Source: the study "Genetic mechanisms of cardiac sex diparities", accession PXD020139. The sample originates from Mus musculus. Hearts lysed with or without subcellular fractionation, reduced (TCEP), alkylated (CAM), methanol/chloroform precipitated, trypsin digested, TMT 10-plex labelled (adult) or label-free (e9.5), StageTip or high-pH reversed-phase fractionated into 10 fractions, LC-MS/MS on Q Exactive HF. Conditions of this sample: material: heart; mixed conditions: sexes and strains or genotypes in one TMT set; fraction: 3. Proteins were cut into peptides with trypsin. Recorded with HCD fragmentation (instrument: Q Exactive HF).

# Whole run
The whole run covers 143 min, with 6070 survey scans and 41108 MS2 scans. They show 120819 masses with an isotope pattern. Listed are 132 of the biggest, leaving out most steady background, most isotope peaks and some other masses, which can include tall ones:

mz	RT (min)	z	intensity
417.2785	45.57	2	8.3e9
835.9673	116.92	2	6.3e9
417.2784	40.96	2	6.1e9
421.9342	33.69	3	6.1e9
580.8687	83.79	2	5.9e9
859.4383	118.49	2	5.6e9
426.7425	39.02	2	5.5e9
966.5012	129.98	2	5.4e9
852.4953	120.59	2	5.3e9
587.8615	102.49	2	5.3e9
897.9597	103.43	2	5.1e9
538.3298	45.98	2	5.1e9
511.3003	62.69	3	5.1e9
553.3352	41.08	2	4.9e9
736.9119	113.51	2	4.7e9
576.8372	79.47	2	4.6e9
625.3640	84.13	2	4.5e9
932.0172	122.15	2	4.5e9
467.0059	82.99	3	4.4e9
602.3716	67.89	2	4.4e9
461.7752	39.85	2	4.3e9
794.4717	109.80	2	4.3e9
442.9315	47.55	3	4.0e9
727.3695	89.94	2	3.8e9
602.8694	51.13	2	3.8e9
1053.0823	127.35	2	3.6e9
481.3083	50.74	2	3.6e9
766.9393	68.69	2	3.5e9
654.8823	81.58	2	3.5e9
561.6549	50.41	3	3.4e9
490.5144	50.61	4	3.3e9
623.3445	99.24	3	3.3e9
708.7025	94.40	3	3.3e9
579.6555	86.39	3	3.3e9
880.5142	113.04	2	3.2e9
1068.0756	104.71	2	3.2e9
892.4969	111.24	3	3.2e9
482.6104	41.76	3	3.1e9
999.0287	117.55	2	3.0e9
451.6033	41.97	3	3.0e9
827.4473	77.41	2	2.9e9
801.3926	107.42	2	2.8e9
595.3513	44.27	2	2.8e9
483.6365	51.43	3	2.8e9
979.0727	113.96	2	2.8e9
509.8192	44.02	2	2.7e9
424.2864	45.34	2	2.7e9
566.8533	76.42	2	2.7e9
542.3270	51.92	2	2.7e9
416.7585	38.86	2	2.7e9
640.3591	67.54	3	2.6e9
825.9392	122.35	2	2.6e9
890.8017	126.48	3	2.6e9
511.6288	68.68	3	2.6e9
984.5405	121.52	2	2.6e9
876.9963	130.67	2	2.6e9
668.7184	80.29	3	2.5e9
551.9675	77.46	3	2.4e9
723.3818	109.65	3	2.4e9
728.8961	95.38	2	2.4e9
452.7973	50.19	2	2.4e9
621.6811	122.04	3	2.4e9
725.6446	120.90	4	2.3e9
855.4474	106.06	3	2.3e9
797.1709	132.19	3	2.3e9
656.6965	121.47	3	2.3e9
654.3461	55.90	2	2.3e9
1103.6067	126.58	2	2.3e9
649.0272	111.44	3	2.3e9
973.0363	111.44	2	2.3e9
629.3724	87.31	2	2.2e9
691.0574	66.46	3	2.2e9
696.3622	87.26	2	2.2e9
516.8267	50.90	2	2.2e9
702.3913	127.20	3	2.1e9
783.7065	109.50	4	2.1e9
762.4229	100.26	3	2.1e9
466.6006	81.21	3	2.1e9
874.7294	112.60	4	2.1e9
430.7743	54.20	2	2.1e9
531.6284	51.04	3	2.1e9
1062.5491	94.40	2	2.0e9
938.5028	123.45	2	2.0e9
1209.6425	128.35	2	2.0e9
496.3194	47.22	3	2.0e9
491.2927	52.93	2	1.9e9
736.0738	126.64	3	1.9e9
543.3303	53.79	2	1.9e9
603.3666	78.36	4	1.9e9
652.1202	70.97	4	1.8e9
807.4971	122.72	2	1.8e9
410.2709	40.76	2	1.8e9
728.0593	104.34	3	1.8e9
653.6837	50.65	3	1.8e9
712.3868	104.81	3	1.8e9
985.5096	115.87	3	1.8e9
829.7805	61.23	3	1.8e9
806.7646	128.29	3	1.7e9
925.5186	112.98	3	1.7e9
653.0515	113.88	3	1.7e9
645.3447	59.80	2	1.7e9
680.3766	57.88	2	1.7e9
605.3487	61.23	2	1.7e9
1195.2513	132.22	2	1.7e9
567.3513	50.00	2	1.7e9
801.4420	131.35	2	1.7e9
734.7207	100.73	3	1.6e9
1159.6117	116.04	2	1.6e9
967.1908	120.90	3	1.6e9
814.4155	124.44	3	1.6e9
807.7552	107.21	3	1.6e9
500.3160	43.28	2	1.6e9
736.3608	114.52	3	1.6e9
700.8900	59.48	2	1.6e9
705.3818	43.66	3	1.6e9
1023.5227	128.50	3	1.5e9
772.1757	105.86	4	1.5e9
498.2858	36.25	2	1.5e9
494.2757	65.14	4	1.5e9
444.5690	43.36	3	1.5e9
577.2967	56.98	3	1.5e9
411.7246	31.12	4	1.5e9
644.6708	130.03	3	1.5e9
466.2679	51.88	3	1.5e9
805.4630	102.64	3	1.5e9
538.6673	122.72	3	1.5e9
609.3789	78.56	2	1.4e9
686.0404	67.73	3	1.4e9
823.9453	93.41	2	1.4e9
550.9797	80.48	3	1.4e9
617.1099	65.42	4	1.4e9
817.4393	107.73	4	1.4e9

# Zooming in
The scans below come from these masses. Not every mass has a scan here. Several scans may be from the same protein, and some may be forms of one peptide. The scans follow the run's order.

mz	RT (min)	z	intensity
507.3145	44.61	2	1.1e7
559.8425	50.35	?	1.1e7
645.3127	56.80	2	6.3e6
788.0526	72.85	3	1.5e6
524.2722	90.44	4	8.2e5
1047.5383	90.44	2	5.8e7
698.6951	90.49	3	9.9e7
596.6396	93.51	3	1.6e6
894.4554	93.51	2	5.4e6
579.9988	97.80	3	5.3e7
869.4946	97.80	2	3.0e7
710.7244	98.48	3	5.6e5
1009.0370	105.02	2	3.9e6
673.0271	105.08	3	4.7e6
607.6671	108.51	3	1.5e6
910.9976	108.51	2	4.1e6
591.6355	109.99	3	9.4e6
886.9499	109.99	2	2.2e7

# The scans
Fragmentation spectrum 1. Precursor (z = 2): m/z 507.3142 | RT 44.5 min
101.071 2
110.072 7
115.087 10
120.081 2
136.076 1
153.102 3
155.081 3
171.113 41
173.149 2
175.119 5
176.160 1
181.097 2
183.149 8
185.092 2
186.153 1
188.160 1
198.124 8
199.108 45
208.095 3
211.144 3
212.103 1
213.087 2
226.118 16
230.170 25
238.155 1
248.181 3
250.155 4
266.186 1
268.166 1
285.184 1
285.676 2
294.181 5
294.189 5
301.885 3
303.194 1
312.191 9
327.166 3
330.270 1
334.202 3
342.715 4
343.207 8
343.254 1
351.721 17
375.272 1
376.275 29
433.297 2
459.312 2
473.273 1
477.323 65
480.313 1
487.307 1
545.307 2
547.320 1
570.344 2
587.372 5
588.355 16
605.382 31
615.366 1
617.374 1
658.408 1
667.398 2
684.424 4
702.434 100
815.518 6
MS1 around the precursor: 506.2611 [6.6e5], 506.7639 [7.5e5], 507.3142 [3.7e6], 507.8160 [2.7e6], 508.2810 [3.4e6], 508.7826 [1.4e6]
Annotated peaks: 376.275: y1, 477.323: y2, 605.382: y3, 702.434: y4, 351.721: y4++, 815.518: y5, 199.108: b2, 312.191: b3, 459.312: y2-H2O, 587.372: y3-H2O, 588.355: y3-NH3, 684.424: y4-H2O, 342.715: y4-H2O++, 343.207: y4-NH3++, 181.097: b2-H2O, 294.181: b3-H2O, 171.113: a2, 183.149: int(PI-CO), 198.124: int(PQ-CO), 211.144: int(PI), 226.118: int(PQ), 327.166: int(PQT), 101.071: Q immonium, 230.170: tag ion
Interpretation: TPIPQTK[TMT6plex] [very high, 98%]
From: Titin (Ttn, A2ASS6)

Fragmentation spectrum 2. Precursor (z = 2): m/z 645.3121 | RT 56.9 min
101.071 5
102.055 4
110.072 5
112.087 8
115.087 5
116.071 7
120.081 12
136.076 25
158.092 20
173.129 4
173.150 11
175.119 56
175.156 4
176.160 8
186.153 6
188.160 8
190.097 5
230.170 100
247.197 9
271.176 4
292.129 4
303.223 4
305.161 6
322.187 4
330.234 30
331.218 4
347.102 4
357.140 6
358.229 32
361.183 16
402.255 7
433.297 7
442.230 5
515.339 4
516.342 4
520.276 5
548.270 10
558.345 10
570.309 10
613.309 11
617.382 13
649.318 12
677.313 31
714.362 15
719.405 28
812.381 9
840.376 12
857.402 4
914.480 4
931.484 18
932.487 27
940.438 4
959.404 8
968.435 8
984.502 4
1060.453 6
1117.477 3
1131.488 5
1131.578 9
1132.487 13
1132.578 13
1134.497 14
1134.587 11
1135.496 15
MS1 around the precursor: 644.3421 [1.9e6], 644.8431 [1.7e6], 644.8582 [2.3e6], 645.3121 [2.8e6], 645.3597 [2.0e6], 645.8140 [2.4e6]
Annotated peaks: 175.119: y1, 322.187: y2, 613.309: y4, 959.404: y7, 331.218: b1, 548.270: b3, 677.313: b4, 840.376: b5, 968.435: b6, 158.092: y1-NH3, 305.161: y2-NH3, 303.223: a1, 520.276: a3, 649.318: a4, 812.381: a5, 940.438: a6, 347.102: int(GC[Carbamidomethyl]E), 101.071: Q immonium, 102.055: E immonium, 112.087: R-NH3 immonium, 120.081: F immonium, 136.076: Y immonium, 230.170: tag ion
Interpretation: [TMT6plex]-TGC[Carbamidomethyl]EYQFR [very high, 99%]
From: Titin (Ttn, A2ASS6)
Probably co-isolated: [TMT6plex]-QPDSGISSIR, 2+, precursor 644.86. Ions: 570.309: b3, 714.362: b5, 719.405: y7, 914.480: b7, 931.484: y9

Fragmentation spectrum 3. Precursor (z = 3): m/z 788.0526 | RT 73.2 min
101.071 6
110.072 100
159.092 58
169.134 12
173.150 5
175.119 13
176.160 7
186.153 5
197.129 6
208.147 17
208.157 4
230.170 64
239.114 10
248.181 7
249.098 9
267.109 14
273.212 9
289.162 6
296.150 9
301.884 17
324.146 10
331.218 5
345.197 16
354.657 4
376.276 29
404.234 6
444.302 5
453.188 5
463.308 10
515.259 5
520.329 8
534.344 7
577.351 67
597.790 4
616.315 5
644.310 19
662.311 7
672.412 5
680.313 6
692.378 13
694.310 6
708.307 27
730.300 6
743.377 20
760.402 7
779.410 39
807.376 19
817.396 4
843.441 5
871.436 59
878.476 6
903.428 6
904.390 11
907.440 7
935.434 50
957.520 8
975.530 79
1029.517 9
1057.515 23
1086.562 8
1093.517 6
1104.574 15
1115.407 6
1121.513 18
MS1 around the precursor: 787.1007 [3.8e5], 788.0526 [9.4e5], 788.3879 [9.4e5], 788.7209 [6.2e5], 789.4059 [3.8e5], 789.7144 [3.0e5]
Annotated peaks: 376.276: y1, 463.308: y2, 520.329: y3, 577.351: y4, 692.378: y5, 779.410: y6, 878.476: y7, 975.530: y8, 1104.574: y9, 644.310: y15+++, 345.197: b1, 708.307: b4, 807.376: b5, 935.434: b6, 1121.513: b7, 694.310: b9++, 957.520: y8-H2O, 1086.562: y9-H2O, 743.377: b5-CH4SO, 871.436: b6-CH4SO, 1057.515: b7-CH4SO, 404.234: a2, 680.313: a4, 907.440: a6, 1093.517: a7, 169.134: int(PV-CO), 197.129: int(PV), 239.114: int(HE-CO), 249.098: int(HE-H2O), 267.109: int(HE), 296.150: int(WH-CO), 324.146: int(WH), 453.188: int(WHE), 101.071: Q immonium, 110.072: H immonium, 159.092: W immonium, 230.170: tag ion
Interpretation: [TMT6plex]-DSM[Oxidation]EVQWHEPVSDGGSK[TMT6plex] [very high, 99%]
From: Titin (Ttn, A2ASS6)

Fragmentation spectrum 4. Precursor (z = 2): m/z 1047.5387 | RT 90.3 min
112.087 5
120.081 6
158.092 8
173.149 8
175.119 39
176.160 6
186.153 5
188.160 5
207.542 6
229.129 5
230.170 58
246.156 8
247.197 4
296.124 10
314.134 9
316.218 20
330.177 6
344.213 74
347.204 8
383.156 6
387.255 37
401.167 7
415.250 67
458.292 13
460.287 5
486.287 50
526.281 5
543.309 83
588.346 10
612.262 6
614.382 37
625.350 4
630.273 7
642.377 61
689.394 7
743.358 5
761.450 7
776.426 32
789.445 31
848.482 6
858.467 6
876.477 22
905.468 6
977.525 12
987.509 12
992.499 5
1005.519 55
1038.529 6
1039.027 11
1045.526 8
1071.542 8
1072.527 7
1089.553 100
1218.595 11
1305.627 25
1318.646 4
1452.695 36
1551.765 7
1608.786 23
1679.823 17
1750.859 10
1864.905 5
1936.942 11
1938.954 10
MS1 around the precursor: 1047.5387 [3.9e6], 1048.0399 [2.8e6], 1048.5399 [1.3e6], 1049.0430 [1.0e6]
Annotated peaks: 175.119: y1, 246.156: y2, 347.204: y3, 460.287: y4, 588.346: y6, 689.394: y7, 776.426: y8, 905.468: y9, 992.499: y10, 1089.553: y11, 1218.595: y12, 1305.627: y13, 1452.695: y14, 1551.765: y15, 1608.786: y16, 1679.823: y17, 1750.859: y18, 344.213: b1, 415.250: b2, 486.287: b3, 543.309: b4, 642.377: b5, 789.445: b6, 876.477: b7, 1005.519: b8, 1318.646: b11, 158.092: y1-NH3, 229.129: y2-NH3, 330.177: y3-NH3, 1071.542: y11-H2O, 1072.527: y11-NH3, 526.281: b4-NH3, 625.350: b5-NH3, 858.467: b7-H2O, 987.509: b8-H2O, 316.218: a1, 387.255: a2, 458.292: a3, 614.382: a5, 761.450: a6, 848.482: a7, 977.525: a8, 1038.529: p-H2O++, 1039.027: p-NH3++, 296.124: int(SEP-H2O), 314.134: int(SEP), 401.167: int(SEPS), 112.087: R-NH3 immonium, 120.081: F immonium, 230.170: tag ion
Interpretation: [TMT6plex]-NAAGVFSEPSESTGAITAR [very high, 99%]
From: Titin (Ttn, A2ASS6)

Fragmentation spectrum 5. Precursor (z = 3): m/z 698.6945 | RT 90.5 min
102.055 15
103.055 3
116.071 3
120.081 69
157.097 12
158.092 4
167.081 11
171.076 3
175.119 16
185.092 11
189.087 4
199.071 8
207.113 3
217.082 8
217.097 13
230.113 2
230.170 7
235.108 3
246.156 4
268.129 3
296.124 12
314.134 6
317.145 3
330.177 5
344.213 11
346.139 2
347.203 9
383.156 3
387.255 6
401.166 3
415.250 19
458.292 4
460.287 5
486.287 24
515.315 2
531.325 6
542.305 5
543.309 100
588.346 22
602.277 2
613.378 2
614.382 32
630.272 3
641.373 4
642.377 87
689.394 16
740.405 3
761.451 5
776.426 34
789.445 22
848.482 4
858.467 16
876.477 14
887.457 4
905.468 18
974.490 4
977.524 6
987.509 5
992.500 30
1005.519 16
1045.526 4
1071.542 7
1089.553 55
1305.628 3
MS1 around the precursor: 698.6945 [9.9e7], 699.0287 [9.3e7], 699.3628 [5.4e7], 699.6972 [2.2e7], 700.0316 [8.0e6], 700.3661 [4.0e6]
The same neutral mass as scan 4, in a different charge state and at about the same time. Recurring here: that scan's y4, y6, y7, y8, y9, y10, y11 and y13.
Annotated peaks: 175.119: y1, 246.156: y2, 347.203: y3, 460.287: y4, 531.325: y5, 588.346: y6, 689.394: y7, 776.426: y8, 905.468: y9, 992.500: y10, 1089.553: y11, 1305.628: y13, 344.213: b1, 415.250: b2, 486.287: b3, 543.309: b4, 642.377: b5, 789.445: b6, 876.477: b7, 1005.519: b8, 158.092: y1-NH3, 330.177: y3-NH3, 887.457: y9-H2O, 974.490: y10-H2O, 1071.542: y11-H2O, 858.467: b7-H2O, 987.509: b8-H2O, 387.255: a2, 458.292: a3, 515.315: a4, 614.382: a5, 761.451: a6, 848.482: a7, 977.524: a8, 157.097: int(GV), 167.081: int(PS-H2O), 171.076: int(ST-H2O), 185.092: int(PS), 189.087: int(ST), 199.071: int(SE-H2O), 207.113: int(FS-CO), 217.082: int(SE), 217.097: int(FS-H2O), 230.113: int(TGA), 235.108: int(FS), 296.124: int(SEP-H2O), 314.134: int(SEP), 317.145: int(STGA), 401.166: int(SEPS), 102.055: E immonium, 120.081: F immonium, 230.170: tag ion
Interpretation: [TMT6plex]-NAAGVFSEPSESTGAITAR [very high, 99%]
From: Titin (Ttn, A2ASS6)

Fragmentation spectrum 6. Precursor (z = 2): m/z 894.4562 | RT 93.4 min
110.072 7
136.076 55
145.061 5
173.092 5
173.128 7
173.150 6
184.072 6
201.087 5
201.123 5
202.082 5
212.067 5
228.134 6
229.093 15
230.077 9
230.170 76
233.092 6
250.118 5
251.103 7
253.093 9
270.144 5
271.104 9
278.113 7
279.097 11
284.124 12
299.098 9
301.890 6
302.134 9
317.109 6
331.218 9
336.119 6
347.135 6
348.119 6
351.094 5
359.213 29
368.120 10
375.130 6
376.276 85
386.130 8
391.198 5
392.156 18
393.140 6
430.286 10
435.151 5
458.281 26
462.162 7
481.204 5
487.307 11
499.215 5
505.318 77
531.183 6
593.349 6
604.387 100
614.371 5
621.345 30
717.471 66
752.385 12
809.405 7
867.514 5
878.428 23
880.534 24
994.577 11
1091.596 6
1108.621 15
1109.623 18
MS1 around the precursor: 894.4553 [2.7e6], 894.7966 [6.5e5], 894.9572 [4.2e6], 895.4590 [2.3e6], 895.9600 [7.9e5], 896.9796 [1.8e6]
Annotated peaks: 376.276: y1, 505.318: y2, 604.387: y3, 717.471: y4, 880.534: y5, 994.577: y6, 1108.621: y7, 279.097: b2, 336.119: b3, 393.140: b4, 487.307: y2-H2O, 1091.596: y7-NH3, 375.130: b4-H2O, 462.162: b5-H2O, 251.103: a2, 145.061: int(GS), 173.128: int(SI-CO), 184.072: int(GGS-H2O), 201.123: int(SI), 202.082: int(GGS), 228.134: int(IN), 229.093: int(NN), 230.077: int(DGG), 250.118: int(NY-CO), 278.113: int(NY), 317.109: int(DGGS), 391.198: int(NYI), 392.156: int(NNY), 136.076: Y immonium, 230.170: tag ion, 1109.623: y7 M+1
Interpretation: YDGGSSINNYIVEK[TMT6plex] [very high, 99%]
From: Titin (Ttn, A2ASS6)

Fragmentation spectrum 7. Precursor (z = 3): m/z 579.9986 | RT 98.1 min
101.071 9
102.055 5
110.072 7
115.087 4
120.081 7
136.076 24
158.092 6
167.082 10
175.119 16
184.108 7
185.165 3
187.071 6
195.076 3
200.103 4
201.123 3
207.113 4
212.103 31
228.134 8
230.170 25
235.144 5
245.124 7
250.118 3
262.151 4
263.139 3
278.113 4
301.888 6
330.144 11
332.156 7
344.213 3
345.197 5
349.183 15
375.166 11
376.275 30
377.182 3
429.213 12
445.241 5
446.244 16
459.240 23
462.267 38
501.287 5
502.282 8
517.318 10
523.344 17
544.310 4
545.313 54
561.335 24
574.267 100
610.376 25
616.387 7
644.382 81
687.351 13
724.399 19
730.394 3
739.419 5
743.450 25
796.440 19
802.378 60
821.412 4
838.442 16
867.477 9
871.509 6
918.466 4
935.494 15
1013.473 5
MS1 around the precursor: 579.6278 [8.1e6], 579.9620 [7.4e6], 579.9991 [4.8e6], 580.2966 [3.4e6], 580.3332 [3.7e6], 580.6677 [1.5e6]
Annotated peaks: 376.275: y1, 523.344: y2, 610.376: y3, 739.419: y4, 796.440: y5, 867.477: y6, 345.197: b1, 446.244: b2, 545.313: b3, 644.382: b4, 743.450: b5, 871.509: b6, 517.318: a3, 616.387: a4, 101.071: Q immonium, 102.055: E immonium, 120.081: F immonium, 230.170: tag ion
Interpretation: [TMT6plex]-DTVVVQAGESFK[TMT6plex] [very high, 99%]
From: Titin (Ttn, A2ASS6)
Probably co-isolated: [TMT6plex]-GGDDLDPNYVLSSR, 3+, precursor 579.63. Ions: 175.119: y1, 262.151: y2, 344.213: b2, 349.183: y3, 459.240: b3, 462.267: y4, 561.335: y5, 574.267: b4, 687.351: b5, 724.399: y6, 802.378: b6, 838.442: y7, 935.494: y8, 1013.473: b8

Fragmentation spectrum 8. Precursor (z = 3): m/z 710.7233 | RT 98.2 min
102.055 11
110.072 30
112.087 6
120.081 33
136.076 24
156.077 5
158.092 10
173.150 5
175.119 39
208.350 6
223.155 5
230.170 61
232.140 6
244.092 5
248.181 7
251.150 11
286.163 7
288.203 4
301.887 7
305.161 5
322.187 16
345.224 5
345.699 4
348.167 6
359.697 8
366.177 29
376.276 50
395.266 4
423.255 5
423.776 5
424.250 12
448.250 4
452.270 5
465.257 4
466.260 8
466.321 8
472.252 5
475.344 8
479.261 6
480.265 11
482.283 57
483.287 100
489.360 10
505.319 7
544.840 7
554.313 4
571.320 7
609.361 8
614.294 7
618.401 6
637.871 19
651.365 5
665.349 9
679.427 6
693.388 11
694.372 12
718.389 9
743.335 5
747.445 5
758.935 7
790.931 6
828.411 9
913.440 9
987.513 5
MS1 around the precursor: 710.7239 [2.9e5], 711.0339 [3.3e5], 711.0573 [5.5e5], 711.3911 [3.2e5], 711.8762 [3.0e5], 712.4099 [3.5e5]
Annotated peaks: 175.119: y1, 322.187: y2, 614.294: y4, 743.335: y5, 913.440: y7, 395.266: b3++, 423.776: b4++, 544.840: b6++, 609.361: b7++, 637.871: b8++, 758.935: b10++, 158.092: y1-NH3, 305.161: y2-NH3, 102.055: E immonium, 112.087: R-NH3 immonium, 120.081: F immonium, 136.076: Y immonium, 230.170: tag ion
Interpretation: [TMT6plex]-K[TMT6plex]TTGLEEGIEYEFR [very high, 99%]
From: Titin (Ttn, A2ASS6)

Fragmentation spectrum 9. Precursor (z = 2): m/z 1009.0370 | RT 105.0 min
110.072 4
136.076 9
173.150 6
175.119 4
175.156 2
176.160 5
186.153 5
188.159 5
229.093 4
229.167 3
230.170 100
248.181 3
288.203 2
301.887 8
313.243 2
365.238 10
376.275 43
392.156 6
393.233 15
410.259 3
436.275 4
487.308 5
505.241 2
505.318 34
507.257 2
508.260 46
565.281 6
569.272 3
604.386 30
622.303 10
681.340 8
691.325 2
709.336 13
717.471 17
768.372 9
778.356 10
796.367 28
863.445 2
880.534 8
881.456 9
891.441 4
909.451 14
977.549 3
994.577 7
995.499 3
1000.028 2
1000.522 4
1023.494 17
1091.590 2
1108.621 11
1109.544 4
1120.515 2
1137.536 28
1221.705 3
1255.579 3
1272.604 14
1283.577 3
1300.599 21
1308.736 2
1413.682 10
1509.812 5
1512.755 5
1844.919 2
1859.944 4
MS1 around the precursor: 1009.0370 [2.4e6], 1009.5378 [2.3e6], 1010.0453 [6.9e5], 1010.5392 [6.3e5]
Against scan 6, this peptide measures about 229.16 Da heavier. Recurring here: that scan's y1, y2, y3, y4, y5, y6 and y7. Shifted by that mass: that scan's b2 to 508.260, b3 to 565.281, b4 to 622.303.
Annotated peaks: 376.275: y1, 505.318: y2, 604.386: y3, 717.471: y4, 880.534: y5, 994.577: y6, 1108.621: y7, 1221.705: y8, 1308.736: y9, 1509.812: y12, 393.233: b1, 508.260: b2, 565.281: b3, 622.303: b4, 709.336: b5, 796.367: b6, 909.451: b7, 1023.494: b8, 1137.536: b9, 1300.599: b10, 1413.682: b11, 1512.755: b12, 487.308: y2-H2O, 977.549: y6-NH3, 1091.590: y7-NH3, 691.325: b5-H2O, 778.356: b6-H2O, 891.441: b7-H2O, 1120.515: b9-NH3, 1283.577: b10-NH3, 365.238: a1, 681.340: a5, 768.372: a6, 881.456: a7, 995.499: a8, 1109.544: a9, 1272.604: a10, 1000.028: p-H2O++, 1000.522: p-NH3++, 229.093: int(NN), 392.156: int(NNY), 505.241: int(INNY), 136.076: Y immonium, 230.170: tag ion
Interpretation: [TMT6plex]-YDGGSSINNYIVEK[TMT6plex] [very high, 99%]
From: Titin (Ttn, A2ASS6)

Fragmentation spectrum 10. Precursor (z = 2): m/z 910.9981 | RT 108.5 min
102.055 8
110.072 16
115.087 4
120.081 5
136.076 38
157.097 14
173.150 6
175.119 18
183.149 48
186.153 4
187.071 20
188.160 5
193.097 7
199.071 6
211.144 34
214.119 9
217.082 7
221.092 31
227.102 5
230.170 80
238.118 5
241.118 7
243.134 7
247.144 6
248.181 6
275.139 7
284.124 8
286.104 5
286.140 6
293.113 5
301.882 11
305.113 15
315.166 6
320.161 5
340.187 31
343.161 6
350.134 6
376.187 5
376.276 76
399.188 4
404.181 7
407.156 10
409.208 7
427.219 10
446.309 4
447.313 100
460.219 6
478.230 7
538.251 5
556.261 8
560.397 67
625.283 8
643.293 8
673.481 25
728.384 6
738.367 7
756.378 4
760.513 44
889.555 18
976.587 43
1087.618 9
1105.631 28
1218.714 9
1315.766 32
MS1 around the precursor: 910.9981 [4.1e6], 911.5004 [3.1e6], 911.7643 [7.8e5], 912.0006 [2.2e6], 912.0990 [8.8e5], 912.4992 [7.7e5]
Annotated peaks: 376.276: y1, 447.313: y2, 560.397: y3, 673.481: y4, 760.513: y5, 889.555: y6, 976.587: y7, 1105.631: y8, 1218.714: y9, 1315.766: y10, 221.092: b2, 320.161: b3, 1087.618: y8-H2O, 193.097: a2, 157.097: int(GV), 183.149: int(PL-CO), 187.071: int(GE), 199.071: int(ES-H2O), 211.144: int(PL), 214.119: int(GVG), 217.082: int(ES), 227.102: int(EP), 243.134: int(LE), 284.124: int(GEP), 286.140: int(VGE), 340.187: int(EPL), 343.161: int(GVGE), 427.219: int(PLES), 556.261: int(PLESE), 643.293: int(PLESES), 102.055: E immonium, 136.076: Y immonium, 230.170: tag ion
Interpretation: YGVGEPLESESLIAK[TMT6plex] [very high, 99%]
From: Titin (Ttn, A2ASS6)

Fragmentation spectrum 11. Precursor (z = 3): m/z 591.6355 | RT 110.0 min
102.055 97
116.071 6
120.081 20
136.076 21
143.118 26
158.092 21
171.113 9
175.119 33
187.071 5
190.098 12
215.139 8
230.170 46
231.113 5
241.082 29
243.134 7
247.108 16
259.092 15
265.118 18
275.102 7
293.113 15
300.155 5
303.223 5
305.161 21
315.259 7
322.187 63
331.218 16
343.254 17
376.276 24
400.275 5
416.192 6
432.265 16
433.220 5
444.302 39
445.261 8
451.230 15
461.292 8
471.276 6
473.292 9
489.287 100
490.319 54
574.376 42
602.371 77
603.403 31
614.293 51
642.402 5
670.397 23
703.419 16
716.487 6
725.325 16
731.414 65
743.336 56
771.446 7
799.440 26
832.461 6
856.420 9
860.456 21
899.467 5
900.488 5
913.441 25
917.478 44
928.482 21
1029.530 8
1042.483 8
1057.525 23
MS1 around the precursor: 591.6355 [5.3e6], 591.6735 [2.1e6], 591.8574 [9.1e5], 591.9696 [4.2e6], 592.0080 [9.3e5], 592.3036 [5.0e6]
Against scan 8, the neutral mass is about 357.26 Da lighter. Recurring here: that scan's y1, y2, y4, y5 and y7.
Annotated peaks: 175.119: y1, 322.187: y2, 451.230: y3, 614.293: y4, 743.336: y5, 856.420: y6, 913.441: y7, 1042.483: y8, 331.218: b1, 432.265: b2, 489.287: b3, 602.371: b4, 731.414: b5, 860.456: b6, 917.478: b7, 158.092: y1-NH3, 305.161: y2-NH3, 433.220: y3-H2O, 725.325: y5-H2O, 471.276: b3-H2O, 899.467: b7-H2O, 303.223: a1, 461.292: a3, 574.376: a4, 703.419: a5, 832.461: a6, 143.118: int(GL-CO), 171.113: int(GL), 187.071: int(EG), 215.139: int(LE-CO), 241.082: int(EE-H2O), 243.134: int(LE), 259.092: int(EE), 265.118: int(EY-CO), 275.102: int(EY-H2O), 293.113: int(EY), 300.155: int(GLE), 102.055: E immonium, 120.081: F immonium, 136.076: Y immonium, 230.170: tag ion
Interpretation: [TMT6plex]-TTGLEEGIEYEFR [very high, 99%]
From: Titin (Ttn, A2ASS6)

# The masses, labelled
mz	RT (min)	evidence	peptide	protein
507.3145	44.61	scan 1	TPIPQTK[TMT6plex]	Ttn
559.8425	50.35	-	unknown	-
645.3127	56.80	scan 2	[TMT6plex]-TGC[Carbamidomethyl]EYQFR	Ttn
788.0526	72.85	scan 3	[TMT6plex]-DSM[Oxidation]EVQWHEPVSDGGSK[TMT6plex]	Ttn
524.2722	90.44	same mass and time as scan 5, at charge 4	[TMT6plex]-NAAGVFSEPSESTGAITAR	Ttn
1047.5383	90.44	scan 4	[TMT6plex]-NAAGVFSEPSESTGAITAR	Ttn
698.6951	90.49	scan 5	[TMT6plex]-NAAGVFSEPSESTGAITAR	Ttn
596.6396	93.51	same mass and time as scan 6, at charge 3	YDGGSSINNYIVEK[TMT6plex]	Ttn
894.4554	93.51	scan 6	YDGGSSINNYIVEK[TMT6plex]	Ttn
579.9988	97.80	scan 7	[TMT6plex]-DTVVVQAGESFK[TMT6plex]	Ttn
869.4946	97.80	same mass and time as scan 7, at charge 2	[TMT6plex]-DTVVVQAGESFK[TMT6plex]	Ttn
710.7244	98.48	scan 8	[TMT6plex]-K[TMT6plex]TTGLEEGIEYEFR	Ttn
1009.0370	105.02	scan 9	[TMT6plex]-YDGGSSINNYIVEK[TMT6plex]	Ttn
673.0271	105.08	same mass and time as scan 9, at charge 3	[TMT6plex]-YDGGSSINNYIVEK[TMT6plex]	Ttn
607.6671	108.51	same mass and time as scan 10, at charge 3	YGVGEPLESESLIAK[TMT6plex]	Ttn
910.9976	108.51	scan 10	YGVGEPLESESLIAK[TMT6plex]	Ttn
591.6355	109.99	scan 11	[TMT6plex]-TTGLEEGIEYEFR	Ttn
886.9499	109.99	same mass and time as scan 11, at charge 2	[TMT6plex]-TTGLEEGIEYEFR	Ttn

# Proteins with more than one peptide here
- Scans 1, 2, 3, 4, 5, 6, 7, 8, 9, 10 and 11: 9 peptides of Titin (Ttn, A2ASS6). These scans cover residues 24056-24069, 24096-24103, 24144-24160, 24182-24188, 24190-24203, 24306-24324, 24340-24351 and 24506-24520 of its 35213 residues.